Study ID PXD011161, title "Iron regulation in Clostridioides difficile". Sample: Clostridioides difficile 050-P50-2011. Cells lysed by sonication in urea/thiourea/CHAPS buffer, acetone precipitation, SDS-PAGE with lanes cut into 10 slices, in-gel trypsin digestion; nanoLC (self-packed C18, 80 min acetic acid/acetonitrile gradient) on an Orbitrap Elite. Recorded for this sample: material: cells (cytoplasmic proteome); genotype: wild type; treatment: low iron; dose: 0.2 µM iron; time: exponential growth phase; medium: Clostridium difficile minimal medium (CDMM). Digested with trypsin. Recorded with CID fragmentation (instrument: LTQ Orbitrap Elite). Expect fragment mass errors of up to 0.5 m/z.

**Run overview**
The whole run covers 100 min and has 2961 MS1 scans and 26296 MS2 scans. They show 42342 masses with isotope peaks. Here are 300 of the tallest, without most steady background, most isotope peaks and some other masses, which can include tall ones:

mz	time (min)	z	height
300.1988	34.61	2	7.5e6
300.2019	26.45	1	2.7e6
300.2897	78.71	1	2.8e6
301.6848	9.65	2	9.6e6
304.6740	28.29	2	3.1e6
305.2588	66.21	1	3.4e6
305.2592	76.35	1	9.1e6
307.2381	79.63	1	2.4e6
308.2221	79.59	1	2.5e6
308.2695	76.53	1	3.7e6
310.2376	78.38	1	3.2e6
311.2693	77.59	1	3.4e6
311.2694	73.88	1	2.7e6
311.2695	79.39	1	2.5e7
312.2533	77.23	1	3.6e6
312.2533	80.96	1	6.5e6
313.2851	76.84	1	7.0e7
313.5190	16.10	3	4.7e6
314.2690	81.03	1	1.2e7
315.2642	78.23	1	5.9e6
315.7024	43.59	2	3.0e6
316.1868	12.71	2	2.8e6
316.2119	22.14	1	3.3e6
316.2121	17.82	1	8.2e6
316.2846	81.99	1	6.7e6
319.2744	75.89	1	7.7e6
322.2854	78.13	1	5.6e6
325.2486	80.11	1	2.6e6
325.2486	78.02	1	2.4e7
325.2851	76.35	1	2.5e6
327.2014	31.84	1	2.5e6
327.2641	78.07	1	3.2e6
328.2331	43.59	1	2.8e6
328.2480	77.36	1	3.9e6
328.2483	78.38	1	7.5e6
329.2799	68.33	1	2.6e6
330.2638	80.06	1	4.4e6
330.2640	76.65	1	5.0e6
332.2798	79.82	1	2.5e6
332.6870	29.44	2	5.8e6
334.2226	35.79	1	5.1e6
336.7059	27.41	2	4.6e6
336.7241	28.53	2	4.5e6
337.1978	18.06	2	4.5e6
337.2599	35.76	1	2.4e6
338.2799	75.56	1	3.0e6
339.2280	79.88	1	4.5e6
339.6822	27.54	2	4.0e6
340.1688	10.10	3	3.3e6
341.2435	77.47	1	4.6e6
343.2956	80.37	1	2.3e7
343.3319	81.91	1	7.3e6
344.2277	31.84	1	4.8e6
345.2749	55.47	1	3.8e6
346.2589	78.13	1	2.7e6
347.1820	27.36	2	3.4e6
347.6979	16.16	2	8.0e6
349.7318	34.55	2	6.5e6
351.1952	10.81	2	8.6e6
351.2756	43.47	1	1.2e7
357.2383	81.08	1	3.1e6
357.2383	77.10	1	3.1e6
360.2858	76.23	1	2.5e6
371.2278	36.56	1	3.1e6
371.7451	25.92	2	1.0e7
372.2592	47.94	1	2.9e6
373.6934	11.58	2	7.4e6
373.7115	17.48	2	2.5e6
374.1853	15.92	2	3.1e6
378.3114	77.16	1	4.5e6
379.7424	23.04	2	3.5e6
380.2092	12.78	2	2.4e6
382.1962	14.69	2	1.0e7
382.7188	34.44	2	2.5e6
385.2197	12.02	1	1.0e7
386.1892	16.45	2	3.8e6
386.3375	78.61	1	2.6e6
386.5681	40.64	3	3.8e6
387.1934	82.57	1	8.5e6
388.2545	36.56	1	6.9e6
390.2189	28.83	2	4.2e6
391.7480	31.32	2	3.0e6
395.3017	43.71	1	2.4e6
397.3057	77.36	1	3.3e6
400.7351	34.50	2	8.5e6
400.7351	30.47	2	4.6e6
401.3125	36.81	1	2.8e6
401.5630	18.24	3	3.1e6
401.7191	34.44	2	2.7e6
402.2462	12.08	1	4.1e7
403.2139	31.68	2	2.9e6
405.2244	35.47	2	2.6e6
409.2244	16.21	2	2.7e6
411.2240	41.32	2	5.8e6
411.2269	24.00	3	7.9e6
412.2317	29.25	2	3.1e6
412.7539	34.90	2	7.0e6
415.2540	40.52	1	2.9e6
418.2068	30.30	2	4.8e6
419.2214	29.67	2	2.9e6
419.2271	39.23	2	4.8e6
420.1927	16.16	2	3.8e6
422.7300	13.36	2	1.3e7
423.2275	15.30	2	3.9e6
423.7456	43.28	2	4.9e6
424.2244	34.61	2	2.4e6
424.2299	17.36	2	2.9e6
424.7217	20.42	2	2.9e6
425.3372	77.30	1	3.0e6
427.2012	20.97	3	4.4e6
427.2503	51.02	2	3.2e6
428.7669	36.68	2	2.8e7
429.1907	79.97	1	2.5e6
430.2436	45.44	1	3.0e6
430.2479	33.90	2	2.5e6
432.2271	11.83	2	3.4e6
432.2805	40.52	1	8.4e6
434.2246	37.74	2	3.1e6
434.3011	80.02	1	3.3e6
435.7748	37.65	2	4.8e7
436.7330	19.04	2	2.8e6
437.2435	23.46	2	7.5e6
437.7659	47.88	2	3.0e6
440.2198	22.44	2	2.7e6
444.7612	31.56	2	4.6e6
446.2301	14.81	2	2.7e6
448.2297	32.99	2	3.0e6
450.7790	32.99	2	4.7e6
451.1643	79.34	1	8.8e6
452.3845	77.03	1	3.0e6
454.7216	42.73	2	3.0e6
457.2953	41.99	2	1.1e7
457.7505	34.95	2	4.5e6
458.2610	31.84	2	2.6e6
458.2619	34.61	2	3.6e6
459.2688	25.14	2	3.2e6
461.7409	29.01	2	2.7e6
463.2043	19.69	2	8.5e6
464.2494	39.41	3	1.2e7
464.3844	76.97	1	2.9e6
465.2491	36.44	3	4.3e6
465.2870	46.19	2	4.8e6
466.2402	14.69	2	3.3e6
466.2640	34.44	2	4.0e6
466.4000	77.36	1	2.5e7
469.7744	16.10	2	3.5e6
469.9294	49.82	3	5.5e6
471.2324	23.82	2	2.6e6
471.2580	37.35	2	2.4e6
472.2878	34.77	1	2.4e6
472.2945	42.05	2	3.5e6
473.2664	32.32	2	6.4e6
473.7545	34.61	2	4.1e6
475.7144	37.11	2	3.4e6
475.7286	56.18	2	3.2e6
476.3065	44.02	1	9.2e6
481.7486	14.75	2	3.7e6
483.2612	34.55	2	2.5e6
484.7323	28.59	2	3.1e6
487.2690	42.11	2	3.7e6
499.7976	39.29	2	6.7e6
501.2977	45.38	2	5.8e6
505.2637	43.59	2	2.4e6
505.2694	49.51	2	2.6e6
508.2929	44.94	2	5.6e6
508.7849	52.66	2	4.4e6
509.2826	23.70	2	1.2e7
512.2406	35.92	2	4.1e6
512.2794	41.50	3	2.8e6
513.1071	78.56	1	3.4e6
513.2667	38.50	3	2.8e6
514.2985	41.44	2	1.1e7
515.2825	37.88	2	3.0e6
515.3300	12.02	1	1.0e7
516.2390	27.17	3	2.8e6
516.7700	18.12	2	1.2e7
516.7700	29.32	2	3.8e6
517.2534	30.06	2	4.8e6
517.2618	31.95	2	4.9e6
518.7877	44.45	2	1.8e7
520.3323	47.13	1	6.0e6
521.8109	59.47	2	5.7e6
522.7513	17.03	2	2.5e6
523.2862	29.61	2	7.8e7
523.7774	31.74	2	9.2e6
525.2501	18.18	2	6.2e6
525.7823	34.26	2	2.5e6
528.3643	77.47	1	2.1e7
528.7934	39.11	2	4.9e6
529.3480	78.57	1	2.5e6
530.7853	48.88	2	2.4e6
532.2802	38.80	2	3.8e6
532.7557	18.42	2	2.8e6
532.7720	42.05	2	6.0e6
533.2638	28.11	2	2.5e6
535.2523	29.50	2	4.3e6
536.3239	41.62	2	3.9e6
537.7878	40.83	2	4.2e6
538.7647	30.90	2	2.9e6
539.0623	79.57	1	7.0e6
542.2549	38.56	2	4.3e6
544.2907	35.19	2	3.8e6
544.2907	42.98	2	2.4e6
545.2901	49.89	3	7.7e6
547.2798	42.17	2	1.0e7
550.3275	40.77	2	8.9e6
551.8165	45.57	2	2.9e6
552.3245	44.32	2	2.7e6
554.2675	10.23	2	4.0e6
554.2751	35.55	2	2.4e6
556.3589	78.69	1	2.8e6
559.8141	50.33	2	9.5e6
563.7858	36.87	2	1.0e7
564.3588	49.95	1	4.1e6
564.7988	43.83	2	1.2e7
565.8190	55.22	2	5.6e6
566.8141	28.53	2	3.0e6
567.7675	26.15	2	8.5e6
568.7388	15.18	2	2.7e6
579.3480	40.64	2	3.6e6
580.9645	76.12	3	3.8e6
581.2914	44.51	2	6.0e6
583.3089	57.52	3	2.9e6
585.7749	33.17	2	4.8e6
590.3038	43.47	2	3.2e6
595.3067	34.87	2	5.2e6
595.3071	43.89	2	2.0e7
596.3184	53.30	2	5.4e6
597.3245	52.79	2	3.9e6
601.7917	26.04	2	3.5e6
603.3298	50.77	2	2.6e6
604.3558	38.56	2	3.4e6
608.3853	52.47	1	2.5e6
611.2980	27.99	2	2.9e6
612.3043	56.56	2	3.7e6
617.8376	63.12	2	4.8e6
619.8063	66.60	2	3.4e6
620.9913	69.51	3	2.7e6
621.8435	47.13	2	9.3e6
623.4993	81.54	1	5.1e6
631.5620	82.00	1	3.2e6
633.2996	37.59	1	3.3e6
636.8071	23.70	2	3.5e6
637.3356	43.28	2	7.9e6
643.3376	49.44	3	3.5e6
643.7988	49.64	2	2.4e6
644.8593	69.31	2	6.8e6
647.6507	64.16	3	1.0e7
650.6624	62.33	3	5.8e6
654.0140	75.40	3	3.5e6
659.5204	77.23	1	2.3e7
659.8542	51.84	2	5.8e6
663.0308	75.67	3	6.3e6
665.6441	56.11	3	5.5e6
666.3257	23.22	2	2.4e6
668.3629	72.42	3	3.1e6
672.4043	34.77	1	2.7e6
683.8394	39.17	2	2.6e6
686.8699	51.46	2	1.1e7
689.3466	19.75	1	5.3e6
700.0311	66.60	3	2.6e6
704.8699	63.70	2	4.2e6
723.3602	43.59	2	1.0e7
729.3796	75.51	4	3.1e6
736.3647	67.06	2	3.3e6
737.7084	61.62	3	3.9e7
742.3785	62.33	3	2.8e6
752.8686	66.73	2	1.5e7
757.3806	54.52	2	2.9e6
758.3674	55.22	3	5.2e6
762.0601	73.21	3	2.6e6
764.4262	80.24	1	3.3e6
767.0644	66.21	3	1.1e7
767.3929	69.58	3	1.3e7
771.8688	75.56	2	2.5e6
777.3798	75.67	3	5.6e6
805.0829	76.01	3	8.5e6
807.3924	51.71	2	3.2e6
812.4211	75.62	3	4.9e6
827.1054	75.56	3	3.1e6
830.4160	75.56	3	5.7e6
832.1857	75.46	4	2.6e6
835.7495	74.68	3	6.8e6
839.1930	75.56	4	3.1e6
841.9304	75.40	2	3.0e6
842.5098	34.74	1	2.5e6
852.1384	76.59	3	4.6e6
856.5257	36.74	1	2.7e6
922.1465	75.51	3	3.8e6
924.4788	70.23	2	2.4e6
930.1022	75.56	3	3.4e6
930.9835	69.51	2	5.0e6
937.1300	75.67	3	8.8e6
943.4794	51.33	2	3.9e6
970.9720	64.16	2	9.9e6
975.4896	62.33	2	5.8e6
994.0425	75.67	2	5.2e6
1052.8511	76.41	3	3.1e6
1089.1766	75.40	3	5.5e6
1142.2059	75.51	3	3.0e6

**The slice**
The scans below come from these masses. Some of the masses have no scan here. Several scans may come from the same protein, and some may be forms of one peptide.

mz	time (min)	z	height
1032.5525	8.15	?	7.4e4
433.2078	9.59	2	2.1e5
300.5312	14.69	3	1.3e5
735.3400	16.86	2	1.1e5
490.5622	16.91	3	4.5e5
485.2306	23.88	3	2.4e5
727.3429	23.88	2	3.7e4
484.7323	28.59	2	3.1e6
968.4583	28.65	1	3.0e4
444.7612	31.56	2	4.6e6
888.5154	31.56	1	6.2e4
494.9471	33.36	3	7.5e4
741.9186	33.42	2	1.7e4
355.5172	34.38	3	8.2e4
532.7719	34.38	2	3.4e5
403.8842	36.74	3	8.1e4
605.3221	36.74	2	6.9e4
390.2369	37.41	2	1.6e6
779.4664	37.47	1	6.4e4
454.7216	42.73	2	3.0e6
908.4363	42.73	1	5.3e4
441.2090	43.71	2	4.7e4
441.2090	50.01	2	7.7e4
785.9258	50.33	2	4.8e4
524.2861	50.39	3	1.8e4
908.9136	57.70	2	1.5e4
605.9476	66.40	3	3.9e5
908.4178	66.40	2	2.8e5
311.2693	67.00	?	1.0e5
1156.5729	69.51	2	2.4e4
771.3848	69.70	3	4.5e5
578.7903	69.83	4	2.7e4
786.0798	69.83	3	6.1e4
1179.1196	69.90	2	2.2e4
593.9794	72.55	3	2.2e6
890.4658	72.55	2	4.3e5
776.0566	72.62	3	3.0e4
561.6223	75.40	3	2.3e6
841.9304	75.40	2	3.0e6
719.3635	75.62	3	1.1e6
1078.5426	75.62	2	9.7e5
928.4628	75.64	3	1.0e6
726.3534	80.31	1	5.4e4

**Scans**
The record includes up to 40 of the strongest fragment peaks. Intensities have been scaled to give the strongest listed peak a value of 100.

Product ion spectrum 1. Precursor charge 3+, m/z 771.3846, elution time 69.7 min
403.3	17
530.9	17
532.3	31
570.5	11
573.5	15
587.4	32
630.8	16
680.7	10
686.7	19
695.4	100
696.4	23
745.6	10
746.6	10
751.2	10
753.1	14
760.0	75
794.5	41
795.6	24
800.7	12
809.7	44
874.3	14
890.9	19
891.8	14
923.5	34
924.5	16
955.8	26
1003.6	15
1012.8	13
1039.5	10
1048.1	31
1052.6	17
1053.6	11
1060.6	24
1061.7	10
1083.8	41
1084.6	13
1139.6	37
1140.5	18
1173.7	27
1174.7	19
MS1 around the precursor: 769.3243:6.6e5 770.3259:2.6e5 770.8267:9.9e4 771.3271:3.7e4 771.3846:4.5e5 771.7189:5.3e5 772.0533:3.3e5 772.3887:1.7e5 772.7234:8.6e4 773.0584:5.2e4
Peptide call: ILNRYDVEGISEEVYENAAK
Match confidence: 0.99
Also possible: nothing close
Fragment matches:
403.3,y4+
530.9,b9++
532.3,y5+
570.5,y10++
587.4,b10++
630.8,b11++
695.4,y6+
696.4,y6+ isotope
760.0,b13++
794.5,y7+
795.6,y7+ isotope
800.7,b14-H2O++
809.7,b14++
890.9,b15++
923.5,y8+
924.5,y8+ isotope
955.8,b16++
1003.6,b8+
1012.8,b17++
1048.1,b18++
1052.6,y9+
1053.6,y9+ isotope
1060.6,b9+
1061.7,b9+ isotope
1083.8,b19++
1139.6,y10+
1140.5,y10+ isotope
1173.7,b10+
1174.7,b10+ isotope

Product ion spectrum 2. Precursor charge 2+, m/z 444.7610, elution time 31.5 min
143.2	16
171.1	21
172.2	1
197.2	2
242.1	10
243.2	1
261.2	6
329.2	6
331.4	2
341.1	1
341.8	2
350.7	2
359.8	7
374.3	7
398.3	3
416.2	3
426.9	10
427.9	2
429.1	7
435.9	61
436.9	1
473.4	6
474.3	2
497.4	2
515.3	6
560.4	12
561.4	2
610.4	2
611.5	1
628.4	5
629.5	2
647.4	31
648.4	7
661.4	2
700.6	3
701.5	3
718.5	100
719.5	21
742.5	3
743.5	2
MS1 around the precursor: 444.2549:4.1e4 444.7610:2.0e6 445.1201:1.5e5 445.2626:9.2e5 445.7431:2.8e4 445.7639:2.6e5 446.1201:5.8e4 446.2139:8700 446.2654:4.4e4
Peptide call: GIASSVINK
Match confidence: 0.99
Also possible: nothing close
Fragment matches:
143.2,a2+
171.1,b2+
242.1,b3+
261.2,y2+
329.2,b4+
359.8,y7++
374.3,y3+
398.3,b5-H2O+
435.9,prec-H2O++
473.4,y4+
474.3,y4+ isotope
497.4,b6-H2O+
515.3,b6+
560.4,y5+
561.4,y5+ isotope
610.4,b7-H2O+
628.4,b7+
647.4,y6+
648.4,y6+ isotope
700.6,y7-H2O+
718.5,y7+
719.5,y7+ isotope
742.5,b8+
743.5,b8+ isotope

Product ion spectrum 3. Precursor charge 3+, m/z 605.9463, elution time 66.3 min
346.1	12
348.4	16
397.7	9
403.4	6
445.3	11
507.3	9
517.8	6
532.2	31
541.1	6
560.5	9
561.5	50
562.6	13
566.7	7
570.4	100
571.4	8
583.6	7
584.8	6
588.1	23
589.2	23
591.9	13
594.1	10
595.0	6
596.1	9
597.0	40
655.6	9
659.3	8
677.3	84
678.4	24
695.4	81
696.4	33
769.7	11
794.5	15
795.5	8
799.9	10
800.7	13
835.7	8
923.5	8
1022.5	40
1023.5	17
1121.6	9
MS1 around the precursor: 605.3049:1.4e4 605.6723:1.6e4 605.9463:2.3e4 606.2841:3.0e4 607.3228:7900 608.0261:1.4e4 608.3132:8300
Against scan 1, this peptide measures about 496.31 Da lighter. The peaks in common include that scan's y4+, y5+, y6+, y7+, y8+ and y10++. Moved by the same mass, divided by the ion's charge: that scan's b8+ to 507.3 (b4+ here), b10+ to 677.3 (b6+ here), b14++ to 561.5 (b10++ here), b18++ to 799.9 (b14++ here), b19++ to 835.7 (b15++ here).
Peptide call: YDVEGISEEVYENAAK
Match confidence: 0.99
Also possible: nothing close
Fragment matches:
348.4,y6++
397.7,y7++
403.4,y4+
507.3,b4+
517.8,y9-H2O++
532.2,y5+
561.5,b10++
570.4,y10++
655.6,y12++
659.3,b6-H2O+
677.3,b6+
678.4,b6+ isotope
695.4,y6+
696.4,y6+ isotope
769.7,y14++
794.5,y7+
795.5,y7+ isotope
799.9,b14++
835.7,b15++
923.5,y8+
1022.5,b9+
1023.5,b9+ isotope
1121.6,b10+

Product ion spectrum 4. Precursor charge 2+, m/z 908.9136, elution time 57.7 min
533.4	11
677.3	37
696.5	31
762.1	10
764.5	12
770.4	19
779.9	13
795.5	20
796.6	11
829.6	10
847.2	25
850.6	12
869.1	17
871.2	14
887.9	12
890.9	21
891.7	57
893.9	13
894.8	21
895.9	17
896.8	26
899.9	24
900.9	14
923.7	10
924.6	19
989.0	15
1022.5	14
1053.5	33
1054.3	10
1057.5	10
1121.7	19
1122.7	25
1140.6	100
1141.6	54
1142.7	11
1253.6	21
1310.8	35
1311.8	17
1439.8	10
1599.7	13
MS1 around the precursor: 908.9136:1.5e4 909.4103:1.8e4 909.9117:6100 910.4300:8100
Against scan 3, this peptide measures about 1.00 Da heavier. The peaks in common include that scan's b6+, b9+ and b10+.
Peptide call: YDVEGISEEVYEN[Deamidated]AAK
Match confidence: 0.95
Also possible: nothing close
Fragment matches:
533.4,y5+
677.3,b6+
696.5,y6+
764.5,b7+
795.5,y7+
796.6,y7+ isotope
899.9,prec-H2O++
924.6,y8+
1022.5,b9+
1053.5,y9+
1054.3,y9+ isotope
1121.7,b10+
1122.7,y10-H2O+
1140.6,y10+
1141.6,y10+ isotope
1253.6,y11+
1310.8,y12+
1311.8,y12+ isotope
1439.8,y13+
1599.7,b14+

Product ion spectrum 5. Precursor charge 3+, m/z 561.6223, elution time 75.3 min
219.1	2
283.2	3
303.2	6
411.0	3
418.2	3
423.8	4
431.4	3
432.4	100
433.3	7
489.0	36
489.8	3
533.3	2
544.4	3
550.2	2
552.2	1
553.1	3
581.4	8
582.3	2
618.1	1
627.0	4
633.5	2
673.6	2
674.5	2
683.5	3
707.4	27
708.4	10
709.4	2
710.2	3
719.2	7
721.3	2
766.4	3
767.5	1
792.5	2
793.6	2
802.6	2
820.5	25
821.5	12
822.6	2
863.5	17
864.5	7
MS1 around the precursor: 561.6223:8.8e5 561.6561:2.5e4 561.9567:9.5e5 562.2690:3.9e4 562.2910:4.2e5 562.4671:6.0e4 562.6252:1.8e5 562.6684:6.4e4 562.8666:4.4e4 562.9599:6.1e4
Peptide call: VFAIEFLPGQYDQR
Match confidence: 0.99
Also possible: nothing close
Fragment matches:
303.2,y2+
411.0,b7++
418.2,y3+
431.4,b4+
432.4,y7++
489.0,y8++
581.4,y4+
582.3,y4+ isotope
627.0,y10++
683.5,y11++
707.4,b6+
708.4,b6+ isotope
766.4,y6+
767.5,y6+ isotope
820.5,b7+
821.5,b7+ isotope
863.5,y7+
864.5,y7+ isotope

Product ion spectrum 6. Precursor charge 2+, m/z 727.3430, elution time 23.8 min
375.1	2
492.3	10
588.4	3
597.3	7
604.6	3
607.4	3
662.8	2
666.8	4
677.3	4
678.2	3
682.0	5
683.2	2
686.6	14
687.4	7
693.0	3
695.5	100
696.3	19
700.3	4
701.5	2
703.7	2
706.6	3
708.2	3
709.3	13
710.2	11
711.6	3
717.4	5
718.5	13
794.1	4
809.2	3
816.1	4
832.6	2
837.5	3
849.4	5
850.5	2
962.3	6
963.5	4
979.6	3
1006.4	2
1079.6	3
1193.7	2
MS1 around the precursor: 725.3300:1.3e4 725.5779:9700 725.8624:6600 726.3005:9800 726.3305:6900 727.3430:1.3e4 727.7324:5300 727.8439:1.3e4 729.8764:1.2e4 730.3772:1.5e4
Peptide call: M[Oxidation]LNTENKDSMVR
Match confidence: 0.90
Also possible: nothing close
Fragment matches:
375.1,b3+
492.3,y4+
597.3,y10++
607.4,y5+
717.4,y6-H2O+
718.5,prec-H2O++
849.4,y7+
850.5,y7+ isotope
962.3,b8+
963.5,b8+ isotope
1079.6,y9+
1193.7,y10+

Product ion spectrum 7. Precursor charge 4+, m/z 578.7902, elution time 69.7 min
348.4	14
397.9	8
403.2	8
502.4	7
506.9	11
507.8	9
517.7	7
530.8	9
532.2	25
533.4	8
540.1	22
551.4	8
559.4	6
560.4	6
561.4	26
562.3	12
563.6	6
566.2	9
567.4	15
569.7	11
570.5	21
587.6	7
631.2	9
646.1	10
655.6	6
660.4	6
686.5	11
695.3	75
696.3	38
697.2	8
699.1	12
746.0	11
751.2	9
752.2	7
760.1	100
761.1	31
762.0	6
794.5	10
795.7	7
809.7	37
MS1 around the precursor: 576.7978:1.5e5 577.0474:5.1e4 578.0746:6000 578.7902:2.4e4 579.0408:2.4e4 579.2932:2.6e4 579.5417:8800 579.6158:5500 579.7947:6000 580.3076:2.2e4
The same neutral mass as scan 1, at another charge and at about the same time. Shared peaks include scan 1's b11++, b13++, b14++, y4+, y5+, y6+, y7+ and y10++.
Peptide call: ILNRYDVEGISEEVYENAAK
Match confidence: 0.99
Also possible: nothing close
Fragment matches:
348.4,y6++
397.9,y7++
403.2,y4+
502.4,b8++
530.8,b9++
532.2,y5+
533.4,y5+ isotope
570.5,y10++
587.6,b10++
631.2,b11++
655.6,y12++
660.4,b5+
686.5,b12-H2O++
695.3,y6+
696.3,y6+ isotope
760.1,b13++
794.5,y7+
809.7,b14++

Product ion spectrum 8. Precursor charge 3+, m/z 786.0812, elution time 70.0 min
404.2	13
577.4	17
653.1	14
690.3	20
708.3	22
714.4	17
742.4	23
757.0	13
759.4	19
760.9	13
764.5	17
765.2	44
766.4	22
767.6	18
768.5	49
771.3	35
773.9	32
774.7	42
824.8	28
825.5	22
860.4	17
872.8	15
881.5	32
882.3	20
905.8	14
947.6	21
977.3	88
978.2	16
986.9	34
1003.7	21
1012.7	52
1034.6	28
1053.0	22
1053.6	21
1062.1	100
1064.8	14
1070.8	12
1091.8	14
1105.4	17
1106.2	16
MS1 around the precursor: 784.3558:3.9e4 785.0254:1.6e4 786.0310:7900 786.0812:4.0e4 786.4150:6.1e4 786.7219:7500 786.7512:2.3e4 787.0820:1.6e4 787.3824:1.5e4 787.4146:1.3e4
Peptide call: ESPAPIILATDTLSSDQNVAVSK
Match confidence: 0.90
Also possible: nothing close
Fragment matches:
404.2,y4+
577.4,b6-H2O+
653.1,b13-H2O++
708.3,b7+
768.5,y15++
860.4,y8+
881.5,y17++
947.6,y9+
977.3,b19++
986.9,y19++
1003.7,b20-H2O++
1012.7,b20++
1034.6,y10+
1062.1,b21++
1070.8,y21++

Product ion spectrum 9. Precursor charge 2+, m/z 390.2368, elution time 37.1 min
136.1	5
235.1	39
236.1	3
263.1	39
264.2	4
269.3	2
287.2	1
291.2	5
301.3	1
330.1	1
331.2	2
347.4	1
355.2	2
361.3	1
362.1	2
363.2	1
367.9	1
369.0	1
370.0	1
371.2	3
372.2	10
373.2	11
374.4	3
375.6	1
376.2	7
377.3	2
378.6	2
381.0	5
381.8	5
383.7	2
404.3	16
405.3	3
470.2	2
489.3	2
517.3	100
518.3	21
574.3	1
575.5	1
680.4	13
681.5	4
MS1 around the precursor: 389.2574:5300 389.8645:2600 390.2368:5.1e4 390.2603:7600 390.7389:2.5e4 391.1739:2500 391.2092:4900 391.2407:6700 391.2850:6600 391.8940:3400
Peptide call: VYILSGK
Match confidence: 0.95
Also possible: nothing close
Fragment matches:
136.1,Y immonium
235.1,a2+
263.1,b2+
291.2,y3+
376.2,b3+
377.3,b3+ isotope
404.3,y4+
405.3,y4+ isotope
489.3,b4+
517.3,y5+
518.3,y5+ isotope
680.4,y6+
681.5,y6+ isotope

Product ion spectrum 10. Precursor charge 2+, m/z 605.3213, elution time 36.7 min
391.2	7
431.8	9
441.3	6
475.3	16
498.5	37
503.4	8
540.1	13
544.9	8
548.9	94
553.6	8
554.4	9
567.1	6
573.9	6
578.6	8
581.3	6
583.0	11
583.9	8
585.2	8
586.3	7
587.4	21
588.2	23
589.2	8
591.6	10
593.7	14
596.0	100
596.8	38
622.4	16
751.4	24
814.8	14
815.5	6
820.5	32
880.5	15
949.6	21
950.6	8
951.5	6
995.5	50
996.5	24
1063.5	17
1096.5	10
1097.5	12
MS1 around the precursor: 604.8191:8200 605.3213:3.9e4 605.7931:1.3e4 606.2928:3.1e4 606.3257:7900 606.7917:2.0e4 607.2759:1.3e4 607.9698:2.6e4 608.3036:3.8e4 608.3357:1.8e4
Peptide call: ITDEEFSKIK
Match confidence: 0.99
Also possible: nothing close
Fragment matches:
431.8,y7-H2O++
441.3,b4-H2O+
475.3,y4+
498.5,y8++
548.9,y9++
588.2,b5+
589.2,b5+ isotope
596.0,prec-H2O++
622.4,y5+
751.4,y6+
880.5,y7+
995.5,y8+
996.5,y8+ isotope
1063.5,b9+
1096.5,y9+

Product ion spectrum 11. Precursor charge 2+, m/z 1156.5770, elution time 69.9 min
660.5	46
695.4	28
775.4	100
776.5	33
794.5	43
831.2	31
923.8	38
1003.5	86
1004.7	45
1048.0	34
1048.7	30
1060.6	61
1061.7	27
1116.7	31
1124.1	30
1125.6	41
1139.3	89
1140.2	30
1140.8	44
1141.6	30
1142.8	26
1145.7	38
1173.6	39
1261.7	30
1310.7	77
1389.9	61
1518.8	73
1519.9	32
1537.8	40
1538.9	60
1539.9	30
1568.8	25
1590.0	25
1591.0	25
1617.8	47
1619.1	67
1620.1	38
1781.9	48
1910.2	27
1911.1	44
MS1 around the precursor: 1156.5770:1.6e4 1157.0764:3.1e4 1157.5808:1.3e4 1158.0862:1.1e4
The same neutral mass as scan 1, in a different charge state and at about the same time. Shared peaks include scan 1's b8+, b9+, b10+, b18++, y6+, y7+ and y10+.
Peptide call: ILNRYDVEGISEEVYENAAK
Match confidence: 0.99
Also possible: nothing close
Fragment matches:
660.5,b5+
695.4,y6+
775.4,b6+
776.5,b6+ isotope
794.5,y7+
1003.5,b8+
1004.7,b8+ isotope
1048.0,b18++
1060.6,b9+
1061.7,b9+ isotope
1139.3,y10+
1140.2,y10+ isotope
1173.6,b10+
1389.9,b12+
1518.8,b13+
1519.9,b13+ isotope
1537.8,y14+
1617.8,b14+
1910.2,b16+

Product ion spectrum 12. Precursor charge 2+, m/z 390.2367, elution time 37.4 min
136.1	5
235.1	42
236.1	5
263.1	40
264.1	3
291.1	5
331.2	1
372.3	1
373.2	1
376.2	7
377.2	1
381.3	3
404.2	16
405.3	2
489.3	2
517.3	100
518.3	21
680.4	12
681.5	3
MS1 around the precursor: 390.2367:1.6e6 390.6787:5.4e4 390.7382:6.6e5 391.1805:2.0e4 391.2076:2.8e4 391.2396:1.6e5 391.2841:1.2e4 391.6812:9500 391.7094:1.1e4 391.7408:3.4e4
Same precursor as scan 9 and at about the same time. Shared peaks include that scan's b2+, b3+, b4+, y3+, y4+, y5+ and y6+.
Peptide call: VYILSGK
Match confidence: 0.98
Also possible: nothing close
Fragment matches:
136.1,Y immonium
235.1,a2+
263.1,b2+
291.1,y3+
376.2,b3+
377.2,b3+ isotope
381.3,prec-H2O++
404.2,y4+
405.3,y4+ isotope
489.3,b4+
517.3,y5+
518.3,y5+ isotope
680.4,y6+
681.5,y6+ isotope

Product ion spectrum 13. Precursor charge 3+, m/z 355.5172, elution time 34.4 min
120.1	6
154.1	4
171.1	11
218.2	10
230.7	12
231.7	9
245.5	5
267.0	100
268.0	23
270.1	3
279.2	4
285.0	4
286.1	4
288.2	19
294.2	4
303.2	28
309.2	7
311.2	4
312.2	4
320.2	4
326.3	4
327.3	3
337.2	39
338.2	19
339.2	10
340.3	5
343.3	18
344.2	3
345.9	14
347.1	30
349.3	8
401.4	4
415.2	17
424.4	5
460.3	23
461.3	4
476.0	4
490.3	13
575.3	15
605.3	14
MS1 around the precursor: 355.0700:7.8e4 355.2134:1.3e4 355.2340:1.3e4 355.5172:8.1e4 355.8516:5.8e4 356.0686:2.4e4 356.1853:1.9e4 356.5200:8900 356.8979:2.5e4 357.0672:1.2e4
Peptide call: REGFDLEAK
Match confidence: 0.99
Also possible: nothing close
Fragment matches:
120.1,F immonium
218.2,y2+
230.7,y4++
279.2,y5-H2O++
288.2,y5++
294.2,b5-H2O++
303.2,b5++
343.3,b3+
347.1,y3+
415.2,b7-H2O++
424.4,b7++
460.3,y4+
461.3,y4+ isotope
490.3,b4+
575.3,y5+
605.3,b5+

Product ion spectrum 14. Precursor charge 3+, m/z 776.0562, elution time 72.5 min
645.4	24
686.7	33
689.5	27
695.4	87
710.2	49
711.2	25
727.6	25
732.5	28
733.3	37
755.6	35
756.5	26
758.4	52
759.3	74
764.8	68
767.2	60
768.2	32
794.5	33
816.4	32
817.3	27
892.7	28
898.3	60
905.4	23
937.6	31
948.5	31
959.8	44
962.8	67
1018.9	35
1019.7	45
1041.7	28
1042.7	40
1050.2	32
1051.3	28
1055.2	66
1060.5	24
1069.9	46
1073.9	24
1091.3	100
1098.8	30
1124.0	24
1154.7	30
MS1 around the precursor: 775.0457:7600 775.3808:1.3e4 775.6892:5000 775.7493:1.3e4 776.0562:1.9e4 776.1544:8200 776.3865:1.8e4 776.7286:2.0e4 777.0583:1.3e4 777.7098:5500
Peptide call: ILNRYDVEGISEE[Methyl]VYENAAK
Match confidence: 0.20
Also possible: ILNRYDVEGISE[Methyl]EVYENAAK (0.10); another sequence or form (0.70)
Fragment matches for the leading candidate:
695.4,y6+
767.2,b13++
794.5,y7+
816.4,b14++
898.3,b15++
937.6,y8+
962.8,b16++
1019.7,b17++
1041.7,y18-H2O++
1055.2,b18++
1060.5,b9+

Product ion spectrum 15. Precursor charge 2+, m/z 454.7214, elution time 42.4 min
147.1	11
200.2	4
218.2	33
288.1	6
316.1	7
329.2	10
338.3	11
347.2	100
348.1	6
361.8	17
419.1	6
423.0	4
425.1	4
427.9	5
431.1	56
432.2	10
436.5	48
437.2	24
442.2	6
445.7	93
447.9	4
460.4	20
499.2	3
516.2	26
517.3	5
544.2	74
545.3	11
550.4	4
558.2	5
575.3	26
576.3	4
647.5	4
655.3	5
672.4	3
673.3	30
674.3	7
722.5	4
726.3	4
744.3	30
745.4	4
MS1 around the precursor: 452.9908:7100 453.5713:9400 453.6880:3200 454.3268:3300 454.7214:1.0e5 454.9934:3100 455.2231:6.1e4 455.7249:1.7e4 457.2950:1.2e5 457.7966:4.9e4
Relative to scan 13, this peptide measures about 156.10 Da lighter. Shared peaks include that scan's y2+, y3+, y4+, y5+ and y5++.
Peptide call: EGFDLEAK
Match confidence: 0.99
Also possible: nothing close
Fragment matches:
147.1,y1+
200.2,y2-H2O+
218.2,y2+
288.1,y5++
316.1,b3-H2O+
329.2,y3-H2O+
347.2,y3+
361.8,y6++
431.1,b4-H2O+
432.2,b4-H2O+ isotope
442.2,y4-H2O+
445.7,prec-H2O++
460.4,y4+
544.2,b5-H2O+
545.3,b5-H2O+ isotope
558.2,y5-NH3+
575.3,y5+
576.3,y5+ isotope
673.3,b6-H2O+
722.5,y6+
744.3,b7-H2O+
745.4,b7-H2O+ isotope

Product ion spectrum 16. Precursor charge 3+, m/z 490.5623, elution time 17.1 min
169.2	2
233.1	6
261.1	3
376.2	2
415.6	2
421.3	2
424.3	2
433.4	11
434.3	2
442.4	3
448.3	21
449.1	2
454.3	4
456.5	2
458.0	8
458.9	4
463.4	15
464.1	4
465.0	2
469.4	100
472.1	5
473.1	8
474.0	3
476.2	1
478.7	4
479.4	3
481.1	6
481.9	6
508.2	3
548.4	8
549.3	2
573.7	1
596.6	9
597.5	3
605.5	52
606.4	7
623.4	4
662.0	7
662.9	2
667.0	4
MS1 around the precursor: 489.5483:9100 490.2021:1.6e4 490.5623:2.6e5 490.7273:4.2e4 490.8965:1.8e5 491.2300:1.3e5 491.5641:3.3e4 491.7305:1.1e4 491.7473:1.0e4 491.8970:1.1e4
Against scan 6, the neutral mass is about 15.99 Da heavier. Moved by the same mass, divided by the ion's charge: that scan's y4+ to 508.2, y5+ to 623.4, y10++ to 605.5.
Peptide call: M[Oxidation]LNTENKDSM[Oxidation]VR
Match confidence: 0.99
Also possible: nothing close
Fragment matches:
233.1,a2+
261.1,b2+
433.4,y7++
448.3,a4+
473.1,b8-H2O++ or b8-NH3++
481.9,b8++
508.2,y4+
548.4,y9++
596.6,y10-H2O++
605.5,y10++
623.4,y5+
662.0,y11++

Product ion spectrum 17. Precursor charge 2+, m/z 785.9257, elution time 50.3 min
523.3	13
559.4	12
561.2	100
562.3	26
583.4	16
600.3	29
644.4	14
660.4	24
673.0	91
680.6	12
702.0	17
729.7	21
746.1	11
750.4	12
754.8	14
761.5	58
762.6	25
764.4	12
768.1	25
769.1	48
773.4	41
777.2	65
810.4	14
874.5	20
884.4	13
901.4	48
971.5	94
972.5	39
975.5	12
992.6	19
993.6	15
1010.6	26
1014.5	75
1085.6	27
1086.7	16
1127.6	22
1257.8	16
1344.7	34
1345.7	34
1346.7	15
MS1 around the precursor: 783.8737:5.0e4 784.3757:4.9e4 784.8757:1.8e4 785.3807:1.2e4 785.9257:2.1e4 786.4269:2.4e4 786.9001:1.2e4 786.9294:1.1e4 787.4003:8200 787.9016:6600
Peptide call: IISGDNPITVSEVAR
Match confidence: 0.99
Also possible: nothing close
Fragment matches:
561.2,y5+
562.3,y5+ isotope
583.4,b6-NH3+
600.3,b6+
660.4,y6+
673.0,y13++
761.5,y7+
762.6,y7+ isotope
777.2,prec-H2O++
810.4,b8+
874.5,y8+
971.5,y9+
972.5,y9+ isotope
992.6,b10-H2O+
1010.6,b10+
1085.6,y10+
1086.7,y10+ isotope
1257.8,y12+
1344.7,y13+
1345.7,y13+ isotope

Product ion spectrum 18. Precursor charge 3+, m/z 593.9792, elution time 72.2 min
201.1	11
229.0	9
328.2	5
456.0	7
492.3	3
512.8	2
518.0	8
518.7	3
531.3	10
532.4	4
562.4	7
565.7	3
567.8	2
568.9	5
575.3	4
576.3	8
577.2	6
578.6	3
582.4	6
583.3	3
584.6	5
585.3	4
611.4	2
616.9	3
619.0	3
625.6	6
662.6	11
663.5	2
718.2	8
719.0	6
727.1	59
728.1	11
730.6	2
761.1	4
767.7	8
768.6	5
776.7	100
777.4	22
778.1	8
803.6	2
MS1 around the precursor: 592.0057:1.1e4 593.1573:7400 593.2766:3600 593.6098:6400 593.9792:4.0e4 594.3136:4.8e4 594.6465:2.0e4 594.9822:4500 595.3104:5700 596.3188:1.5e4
Peptide call: DLVESLHIDNIENLR
Match confidence: 0.99
Also possible: nothing close
Fragment matches:
201.1,a2+
229.0,b2+
328.2,b3+
518.0,y13+++
531.3,y4+
532.4,y4+ isotope
562.4,y9++
568.9,b10++
619.0,y10++
662.6,y11++
718.2,y12-H2O++ or y12-NH3++
727.1,y12++
776.7,y13++
803.6,b14++

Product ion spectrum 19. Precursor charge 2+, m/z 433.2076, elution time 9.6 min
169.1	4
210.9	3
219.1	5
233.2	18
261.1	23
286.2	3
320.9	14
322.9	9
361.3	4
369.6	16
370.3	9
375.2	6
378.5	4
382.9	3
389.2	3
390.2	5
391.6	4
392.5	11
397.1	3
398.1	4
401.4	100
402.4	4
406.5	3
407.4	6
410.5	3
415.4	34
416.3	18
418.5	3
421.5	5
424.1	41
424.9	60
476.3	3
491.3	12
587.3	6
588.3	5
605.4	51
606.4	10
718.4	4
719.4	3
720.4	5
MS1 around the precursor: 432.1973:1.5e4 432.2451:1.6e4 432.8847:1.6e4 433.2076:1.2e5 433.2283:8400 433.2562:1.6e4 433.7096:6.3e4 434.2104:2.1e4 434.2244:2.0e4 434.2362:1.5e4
Compared with scan 6, the neutral mass is about 588.27 Da lighter. Shared peaks include scan 6's b3+. Moved by the same mass: that scan's y9+ to 491.3 (y4+ here), y10+ to 605.4 (y5+ here).
Peptide call: M[Oxidation]LNTENK
Match confidence: 0.99
Also possible: nothing close
Fragment matches:
233.2,a2+
261.1,b2+ or y2+
375.2,b3+
390.2,y3+
424.1,prec-H2O++
476.3,b4+
491.3,y4+
605.4,y5+
606.4,y5+ isotope
718.4,y6+

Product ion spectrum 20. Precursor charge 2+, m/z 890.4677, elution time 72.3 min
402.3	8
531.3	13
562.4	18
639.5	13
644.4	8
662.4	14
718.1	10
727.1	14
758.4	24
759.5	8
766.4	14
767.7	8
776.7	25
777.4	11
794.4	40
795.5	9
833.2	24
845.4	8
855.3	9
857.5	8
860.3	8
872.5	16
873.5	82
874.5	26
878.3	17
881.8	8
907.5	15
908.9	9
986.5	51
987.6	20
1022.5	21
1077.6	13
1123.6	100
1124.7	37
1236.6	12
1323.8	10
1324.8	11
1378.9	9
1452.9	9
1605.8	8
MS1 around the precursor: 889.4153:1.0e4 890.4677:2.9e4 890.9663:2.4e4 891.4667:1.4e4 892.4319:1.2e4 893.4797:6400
Same neutral mass as scan 18, at another charge and at about the same time. Recurring here: that scan's y4+, y9++, y11++, y12++ and y13++.
Peptide call: DLVESLHIDNIENLR
Match confidence: 0.99
Also possible: nothing close
Fragment matches:
402.3,y3+
531.3,y4+
562.4,y9++
639.5,b6-H2O+
644.4,y5+
662.4,y11++
718.1,y12-H2O++
727.1,y12++
758.4,y6+
759.5,y6+ isotope
767.7,y13-H2O++
776.7,y13++
794.4,b7+
795.5,b7+ isotope
833.2,y14++
873.5,y7+
874.5,y7+ isotope
907.5,b8+
986.5,y8+
987.6,y8+ isotope
1022.5,b9+
1123.6,y9+
1124.7,y9+ isotope
1236.6,y10+
1323.8,y11+
1324.8,y11+ isotope
1452.9,y12+
1605.8,b14+

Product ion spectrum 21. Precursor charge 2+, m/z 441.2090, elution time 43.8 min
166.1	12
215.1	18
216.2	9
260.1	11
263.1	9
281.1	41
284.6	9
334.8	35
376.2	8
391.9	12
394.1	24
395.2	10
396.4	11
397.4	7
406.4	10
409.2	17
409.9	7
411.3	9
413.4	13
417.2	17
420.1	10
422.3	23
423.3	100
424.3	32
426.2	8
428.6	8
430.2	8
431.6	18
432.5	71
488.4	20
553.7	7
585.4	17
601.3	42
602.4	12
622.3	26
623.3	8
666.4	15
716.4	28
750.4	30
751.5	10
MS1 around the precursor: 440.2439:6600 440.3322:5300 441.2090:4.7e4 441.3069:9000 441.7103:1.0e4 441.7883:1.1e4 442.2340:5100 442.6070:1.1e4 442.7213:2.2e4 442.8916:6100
Peptide call: MKDLLDM[Oxidation]
Match confidence: 0.99
Also possible: nothing close
Fragment matches:
166.1,y1+
260.1,b2+
263.1,y2-H2O+
281.1,y2+
394.1,y3+
432.5,prec-H2O++
488.4,b4+
601.3,b5+
602.4,b5+ isotope
622.3,y5+
623.3,y5+ isotope
716.4,b6+
750.4,y6+
751.5,y6+ isotope

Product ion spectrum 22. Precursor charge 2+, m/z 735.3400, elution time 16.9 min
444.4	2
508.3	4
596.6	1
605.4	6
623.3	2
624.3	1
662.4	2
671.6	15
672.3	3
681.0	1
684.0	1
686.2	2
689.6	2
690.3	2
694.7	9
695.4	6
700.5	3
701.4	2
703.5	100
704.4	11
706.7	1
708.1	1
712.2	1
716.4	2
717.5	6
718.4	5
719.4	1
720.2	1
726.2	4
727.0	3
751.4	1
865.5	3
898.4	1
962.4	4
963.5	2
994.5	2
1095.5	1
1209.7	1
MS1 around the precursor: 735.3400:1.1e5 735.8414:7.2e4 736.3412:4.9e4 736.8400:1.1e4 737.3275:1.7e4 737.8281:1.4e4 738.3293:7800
Compared with scan 6, this peptide measures about 15.99 Da heavier. The peaks in common include scan 6's b8+. Shifted by that mass: that scan's y4+ to 508.3, y5+ to 623.3, y7+ to 865.5.
Peptide call: M[Oxidation]LNTENKDSM[Oxidation]VR
Match confidence: 0.90
Also possible: nothing close
Fragment matches:
508.3,y4+
623.3,y5+
624.3,y5+ isotope
865.5,y7+
962.4,b8+
963.5,b8+ isotope

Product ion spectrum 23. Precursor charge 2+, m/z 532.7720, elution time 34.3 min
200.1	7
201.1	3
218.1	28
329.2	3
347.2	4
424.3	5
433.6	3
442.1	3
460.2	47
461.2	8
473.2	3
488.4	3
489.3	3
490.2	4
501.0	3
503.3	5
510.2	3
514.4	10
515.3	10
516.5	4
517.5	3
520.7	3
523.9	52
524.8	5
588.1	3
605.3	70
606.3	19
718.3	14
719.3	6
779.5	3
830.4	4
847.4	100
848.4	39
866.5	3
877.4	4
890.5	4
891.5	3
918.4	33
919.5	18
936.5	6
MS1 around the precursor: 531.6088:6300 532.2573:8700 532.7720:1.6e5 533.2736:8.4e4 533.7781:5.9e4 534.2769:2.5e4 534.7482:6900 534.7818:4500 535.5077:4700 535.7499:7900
The same neutral mass as scan 13, in a different charge state and at about the same time. Shared peaks include scan 13's b4+, b5+, y2+, y3+ and y4+.
Peptide call: REGFDLEAK
Match confidence: 0.99
Also possible: nothing close
Fragment matches:
200.1,y2-H2O+
218.1,y2+
329.2,y3-H2O+
347.2,y3+
460.2,y4+
461.2,y4+ isotope
473.2,b4-NH3+
490.2,b4+
523.9,prec-H2O++
605.3,b5+
606.3,b5+ isotope
718.3,b6+
719.3,b6+ isotope
779.5,y7+
830.4,b7-NH3+
847.4,b7+
848.4,b7+ isotope
918.4,b8+
919.5,b8+ isotope

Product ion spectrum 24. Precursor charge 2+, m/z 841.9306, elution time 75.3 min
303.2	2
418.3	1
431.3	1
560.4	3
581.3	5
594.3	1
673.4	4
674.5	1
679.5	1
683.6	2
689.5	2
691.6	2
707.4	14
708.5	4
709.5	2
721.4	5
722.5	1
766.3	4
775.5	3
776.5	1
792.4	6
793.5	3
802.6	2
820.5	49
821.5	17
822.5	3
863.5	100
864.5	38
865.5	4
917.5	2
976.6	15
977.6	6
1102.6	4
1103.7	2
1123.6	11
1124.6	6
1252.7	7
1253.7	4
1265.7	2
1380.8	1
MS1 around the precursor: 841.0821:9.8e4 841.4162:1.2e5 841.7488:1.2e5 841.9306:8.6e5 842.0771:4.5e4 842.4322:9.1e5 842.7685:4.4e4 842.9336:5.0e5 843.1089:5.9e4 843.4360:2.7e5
Same neutral mass as scan 5, at another charge and at about the same time. Recurring here: scan 5's b4+, b6+, b7+, y2+, y3+, y4+, y6+ and y7+.
Peptide call: VFAIEFLPGQYDQR
Match confidence: 0.99
Also possible: nothing close
Fragment matches:
303.2,y2+
418.3,y3+
431.3,b4+
560.4,b5+
581.3,y4+
689.5,b6-H2O+
707.4,b6+
708.5,b6+ isotope
766.3,y6+
820.5,b7+
821.5,b7+ isotope
863.5,y7+
864.5,y7+ isotope
917.5,b8+
976.6,y8+
977.6,y8+ isotope
1102.6,b10+
1103.7,b10+ isotope
1123.6,y9+
1124.6,y9+ isotope
1252.7,y10+
1253.7,y10+ isotope
1265.7,b11+
1380.8,b12+

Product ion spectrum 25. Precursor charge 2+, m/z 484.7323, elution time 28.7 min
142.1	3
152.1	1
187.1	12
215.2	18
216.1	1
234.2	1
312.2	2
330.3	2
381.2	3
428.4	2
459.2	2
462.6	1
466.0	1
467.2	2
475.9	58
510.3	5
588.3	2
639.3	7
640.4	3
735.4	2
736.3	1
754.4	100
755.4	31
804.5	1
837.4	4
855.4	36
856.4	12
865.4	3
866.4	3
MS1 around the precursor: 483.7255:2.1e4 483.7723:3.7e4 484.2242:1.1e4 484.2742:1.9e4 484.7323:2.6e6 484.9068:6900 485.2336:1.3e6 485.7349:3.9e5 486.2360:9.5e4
Compared with scan 10, this peptide measures about 241.18 Da lighter. Shared peaks include that scan's b5+. Moved by the same mass: that scan's y4+ to 234.2 (y2+ here), y5+ to 381.2 (y3+ here), y6+ to 510.3 (y4+ here), y7+ to 639.3 (y5+ here), y8+ to 754.4 (y6+ here).
Peptide call: ITDEEFSK
Match confidence: 0.99
Also possible: nothing close
Fragment matches:
187.1,a2+
215.2,b2+
234.2,y2+
312.2,b3-H2O+
381.2,y3+
459.2,b4+
475.9,prec-H2O++
510.3,y4+
588.3,b5+
639.3,y5+
640.4,y5+ isotope
735.4,b6+
754.4,y6+
755.4,y6+ isotope
837.4,y7-H2O+
855.4,y7+
856.4,y7+ isotope

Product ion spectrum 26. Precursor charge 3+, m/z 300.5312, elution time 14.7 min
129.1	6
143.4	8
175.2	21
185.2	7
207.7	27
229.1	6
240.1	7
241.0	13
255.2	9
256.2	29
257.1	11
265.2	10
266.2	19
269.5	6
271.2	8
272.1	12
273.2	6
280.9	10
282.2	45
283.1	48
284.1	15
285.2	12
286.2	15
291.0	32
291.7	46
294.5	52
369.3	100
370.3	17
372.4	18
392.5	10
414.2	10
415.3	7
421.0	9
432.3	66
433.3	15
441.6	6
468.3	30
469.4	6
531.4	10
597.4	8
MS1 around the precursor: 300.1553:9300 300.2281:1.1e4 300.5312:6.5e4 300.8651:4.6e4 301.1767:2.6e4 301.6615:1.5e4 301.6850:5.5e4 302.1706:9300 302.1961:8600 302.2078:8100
Peptide call: RVLVEKR
Match confidence: 0.99
Also possible: nothing close
Fragment matches:
129.1,a1+
175.2,y1+
185.2,b3++
256.2,b2+
266.2,y4++
286.2,y2-NH3+
294.5,prec-H2O+++
369.3,b3+
370.3,b3+ isotope
372.4,y6++
414.2,y3-H2O+
432.3,y3+
433.3,y3+ isotope
468.3,b4+
469.4,b4+ isotope
531.4,y4+
597.4,b5+

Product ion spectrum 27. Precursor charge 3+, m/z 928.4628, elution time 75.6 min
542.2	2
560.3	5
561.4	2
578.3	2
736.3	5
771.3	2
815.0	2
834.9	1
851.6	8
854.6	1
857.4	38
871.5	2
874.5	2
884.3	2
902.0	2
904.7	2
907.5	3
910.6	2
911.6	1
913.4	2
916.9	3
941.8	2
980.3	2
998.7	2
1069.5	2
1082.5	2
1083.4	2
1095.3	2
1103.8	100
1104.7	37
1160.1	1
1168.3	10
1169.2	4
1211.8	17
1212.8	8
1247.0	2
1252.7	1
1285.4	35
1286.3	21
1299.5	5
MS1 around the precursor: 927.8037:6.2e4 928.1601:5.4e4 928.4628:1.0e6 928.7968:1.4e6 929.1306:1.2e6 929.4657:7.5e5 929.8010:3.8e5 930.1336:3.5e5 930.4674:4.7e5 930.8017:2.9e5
Peptide call: TIFSEPNLDVVYYEEIPKLNDER
Match confidence: 0.90
Also possible: nothing close
Fragment matches:
560.3,b5-H2O+
561.4,b5-H2O+ isotope
736.3,y18+++
851.6,y21-NH3+++ or y21-H2O+++
857.4,y21+++
871.5,y7+
941.8,y15++
1103.8,y18++
1168.3,y19++
1211.8,y20++
1285.4,y21++

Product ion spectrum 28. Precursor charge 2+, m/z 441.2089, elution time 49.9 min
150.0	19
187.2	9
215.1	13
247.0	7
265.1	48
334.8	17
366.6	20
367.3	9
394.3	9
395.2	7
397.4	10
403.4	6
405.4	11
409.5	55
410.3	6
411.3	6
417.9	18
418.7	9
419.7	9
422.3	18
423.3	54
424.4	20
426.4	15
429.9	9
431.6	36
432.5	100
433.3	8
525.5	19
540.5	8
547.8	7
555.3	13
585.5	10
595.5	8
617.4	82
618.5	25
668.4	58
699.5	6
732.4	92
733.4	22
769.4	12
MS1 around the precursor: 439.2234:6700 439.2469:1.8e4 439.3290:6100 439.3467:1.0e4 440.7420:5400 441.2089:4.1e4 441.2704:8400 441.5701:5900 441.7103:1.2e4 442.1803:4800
Peptide call: M[Oxidation]KDLLDM
Match confidence: 0.85
Also possible: another sequence or form (0.15)
Fragment matches:
150.0,y1+
247.0,y2-H2O+
265.1,y2+
432.5,prec-H2O++
617.4,b5+
618.5,b5+ isotope
732.4,b6+
733.4,b6+ isotope

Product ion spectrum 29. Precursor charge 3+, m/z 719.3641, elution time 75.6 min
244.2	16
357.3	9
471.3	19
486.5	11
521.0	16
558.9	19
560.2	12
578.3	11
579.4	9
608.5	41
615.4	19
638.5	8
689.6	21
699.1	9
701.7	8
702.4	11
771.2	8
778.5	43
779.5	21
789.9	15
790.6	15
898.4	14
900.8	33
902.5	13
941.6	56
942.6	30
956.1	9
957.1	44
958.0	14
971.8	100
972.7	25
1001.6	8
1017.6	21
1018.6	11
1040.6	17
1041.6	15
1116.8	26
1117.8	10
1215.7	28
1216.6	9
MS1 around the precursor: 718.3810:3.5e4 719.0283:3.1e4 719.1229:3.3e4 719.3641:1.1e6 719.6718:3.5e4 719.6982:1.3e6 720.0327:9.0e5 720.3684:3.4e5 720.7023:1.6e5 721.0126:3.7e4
Compared with scan 27, the neutral mass is about 627.30 Da lighter. Moved by the same mass, divided by the ion's charge: scan 27's y7+ to 244.2 (y2+ here), y18++ to 789.9 (y13++ here), y20++ to 898.4 (y15++ here), y21++ to 971.8 (y16++ here).
Peptide call: TIFSEPNLDVVYYEEIPK
Match confidence: 0.99
Also possible: nothing close
Fragment matches:
244.2,y2+
357.3,y3+
471.3,y7++
486.5,y4+
521.0,y8++
558.9,b10++
578.3,b5+
608.5,b11++
615.4,y5+
778.5,y6+
779.5,y6+ isotope
789.9,y13++
898.4,y15++
900.8,b15++
902.5,b8+
941.6,y7+
942.6,y7+ isotope
957.1,b16++
971.8,y16++
1017.6,b9+
1018.6,b9+ isotope
1040.6,y8+
1215.7,b11+
1216.6,b11+ isotope

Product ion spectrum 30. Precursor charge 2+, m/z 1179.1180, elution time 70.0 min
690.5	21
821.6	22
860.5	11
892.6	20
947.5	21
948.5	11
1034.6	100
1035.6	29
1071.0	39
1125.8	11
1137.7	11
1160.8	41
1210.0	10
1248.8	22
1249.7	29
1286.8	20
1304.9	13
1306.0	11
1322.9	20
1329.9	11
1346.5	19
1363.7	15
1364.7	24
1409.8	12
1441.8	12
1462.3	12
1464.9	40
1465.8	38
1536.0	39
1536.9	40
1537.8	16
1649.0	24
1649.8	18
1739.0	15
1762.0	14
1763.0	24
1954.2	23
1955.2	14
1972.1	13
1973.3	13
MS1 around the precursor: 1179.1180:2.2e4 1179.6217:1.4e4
Peptide call: ESPAPIILATDTLSSDQNVAVSK as its M+1 isotope
Match confidence: 0.99
Also possible: nothing close
Fragment matches:
690.5,b7-H2O+
821.6,b8+
860.5,y8+
892.6,b9+
947.5,y9+
948.5,y9+ isotope
1034.6,y10+
1035.6,y10+ isotope
1071.0,y21++
1248.8,y12+
1304.9,b13-H2O+
1306.0,b13-H2O+ isotope
1322.9,b13+
1363.7,y13+
1409.8,b14+
1464.9,y14+
1465.8,y14+ isotope
1536.0,y15+
1536.9,y15+ isotope
1649.0,y16+
1762.0,y17+
1954.2,y19-H2O+
1972.1,y19+
1973.3,y19+ isotope

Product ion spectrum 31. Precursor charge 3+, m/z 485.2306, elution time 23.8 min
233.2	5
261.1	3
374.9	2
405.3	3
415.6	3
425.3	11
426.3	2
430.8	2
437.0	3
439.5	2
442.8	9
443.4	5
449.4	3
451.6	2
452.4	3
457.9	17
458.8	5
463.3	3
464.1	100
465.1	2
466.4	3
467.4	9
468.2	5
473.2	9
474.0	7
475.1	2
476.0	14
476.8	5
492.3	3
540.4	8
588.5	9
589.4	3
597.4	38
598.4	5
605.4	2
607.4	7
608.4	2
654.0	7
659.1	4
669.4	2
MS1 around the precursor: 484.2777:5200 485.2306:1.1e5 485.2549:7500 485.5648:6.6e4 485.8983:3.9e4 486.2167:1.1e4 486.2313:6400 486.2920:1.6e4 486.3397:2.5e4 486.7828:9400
The same neutral mass as scan 6, in a different charge state and at about the same time. The peaks in common include scan 6's y4+, y5+ and y10++.
Peptide call: M[Oxidation]LNTENKDSMVR
Match confidence: 0.99
Also possible: nothing close
Fragment matches:
233.2,a2+
261.1,b2+
405.3,y3+
425.3,y7++
476.0,b4+
492.3,y4+
540.4,y9++
588.5,y10-H2O++
597.4,y10++
607.4,y5+
608.4,y5+ isotope
654.0,y11++

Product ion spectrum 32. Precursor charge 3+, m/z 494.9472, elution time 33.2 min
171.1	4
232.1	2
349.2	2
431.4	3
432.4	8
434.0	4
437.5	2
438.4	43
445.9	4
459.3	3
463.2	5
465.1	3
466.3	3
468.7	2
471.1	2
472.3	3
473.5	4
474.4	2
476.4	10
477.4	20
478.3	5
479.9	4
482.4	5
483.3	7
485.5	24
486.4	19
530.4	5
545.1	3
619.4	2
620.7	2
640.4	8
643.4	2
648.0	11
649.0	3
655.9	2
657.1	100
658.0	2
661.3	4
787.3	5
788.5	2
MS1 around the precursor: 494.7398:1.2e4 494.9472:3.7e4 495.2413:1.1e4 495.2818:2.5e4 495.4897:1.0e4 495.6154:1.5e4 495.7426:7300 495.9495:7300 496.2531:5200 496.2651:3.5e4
Peptide call: AVPKDGGTNLVQVGK
Match confidence: 0.90
Also possible: nothing close
Fragment matches:
171.1,b2+
431.4,y4+
438.4,y13+++
477.4,b10++
530.4,y5+
640.4,b13++
643.4,y6+
648.0,y13-H2O++
657.1,y13++

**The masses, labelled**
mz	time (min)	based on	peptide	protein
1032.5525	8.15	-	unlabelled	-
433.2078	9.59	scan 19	M[Oxidation]LNTENK	purL
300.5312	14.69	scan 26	RVLVEKR	purL
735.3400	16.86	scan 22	M[Oxidation]LNTENKDSM[Oxidation]VR	purL
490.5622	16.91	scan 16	M[Oxidation]LNTENKDSM[Oxidation]VR	purL
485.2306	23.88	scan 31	M[Oxidation]LNTENKDSMVR	purL
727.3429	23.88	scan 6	M[Oxidation]LNTENKDSMVR	purL
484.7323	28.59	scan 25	ITDEEFSK	purL
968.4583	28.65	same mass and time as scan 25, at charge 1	ITDEEFSK	purL
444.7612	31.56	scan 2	GIASSVINK	slpA
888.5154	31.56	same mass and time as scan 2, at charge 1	GIASSVINK	slpA
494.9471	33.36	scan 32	AVPKDGGTNLVQVGK	slpA
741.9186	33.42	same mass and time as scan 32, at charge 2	AVPKDGGTNLVQVGK	slpA
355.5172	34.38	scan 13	REGFDLEAK	purL
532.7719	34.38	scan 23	REGFDLEAK	purL
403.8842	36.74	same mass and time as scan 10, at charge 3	ITDEEFSKIK	purL
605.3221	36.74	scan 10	ITDEEFSKIK	purL
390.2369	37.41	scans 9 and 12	VYILSGK	purL
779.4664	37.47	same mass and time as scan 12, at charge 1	VYILSGK	purL
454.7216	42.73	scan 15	EGFDLEAK	purL
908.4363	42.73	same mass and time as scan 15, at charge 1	EGFDLEAK	purL
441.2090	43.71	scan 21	MKDLLDM[Oxidation]	slpA
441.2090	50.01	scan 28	M[Oxidation]KDLLDM	slpA
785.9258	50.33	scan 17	IISGDNPITVSEVAR	Cation-transporting ATPase (A0AB74QCN1)
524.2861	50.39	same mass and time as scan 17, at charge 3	IISGDNPITVSEVAR	Cation-transporting ATPase (A0AB74QCN1)
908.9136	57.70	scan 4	YDVEGISEEVYEN[Deamidated]AAK	purL
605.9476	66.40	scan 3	YDVEGISEEVYENAAK	purL
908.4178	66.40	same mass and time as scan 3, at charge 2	YDVEGISEEVYENAAK	purL
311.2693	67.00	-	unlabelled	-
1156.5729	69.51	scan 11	ILNRYDVEGISEEVYENAAK	purL
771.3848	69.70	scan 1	ILNRYDVEGISEEVYENAAK	purL
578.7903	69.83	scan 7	ILNRYDVEGISEEVYENAAK	purL
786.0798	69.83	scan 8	ESPAPIILATDTLSSDQNVAVSK	slpA
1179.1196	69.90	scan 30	ESPAPIILATDTLSSDQNVAVSK as its M+1 isotope	slpA
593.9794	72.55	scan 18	DLVESLHIDNIENLR	purL
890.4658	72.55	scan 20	DLVESLHIDNIENLR	purL
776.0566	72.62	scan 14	ILNRYDVEGISEE[Methyl]VYENAAK (only a guess)	purL, if the peptide is right
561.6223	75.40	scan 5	VFAIEFLPGQYDQR	purL
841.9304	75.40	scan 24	VFAIEFLPGQYDQR	purL
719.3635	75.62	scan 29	TIFSEPNLDVVYYEEIPK	purL
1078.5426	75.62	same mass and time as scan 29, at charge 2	TIFSEPNLDVVYYEEIPK	purL
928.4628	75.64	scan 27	TIFSEPNLDVVYYEEIPKLNDER	purL
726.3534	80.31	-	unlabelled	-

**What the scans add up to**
- Scans 1, 3, 4, 5, 6, 7, 9, 10, 11, 12, 13, 15, 16, 18, 19, 20, 22, 23, 24, 25, 26, 27, 29 and 31: 14 peptides of Phosphoribosylformylglycinamidine synthase (purL, Q18CW3). These scans cover residues 1-27, 32-103 and 127-143 of its 1268 residues. Scan 14 may belong here too.
- Scans 2, 8, 21, 28, 30 and 32: 4 peptides of Precursor of the S-layer proteins (slpA, Q183M8). These scans cover residues 666-719 of its 719 residues.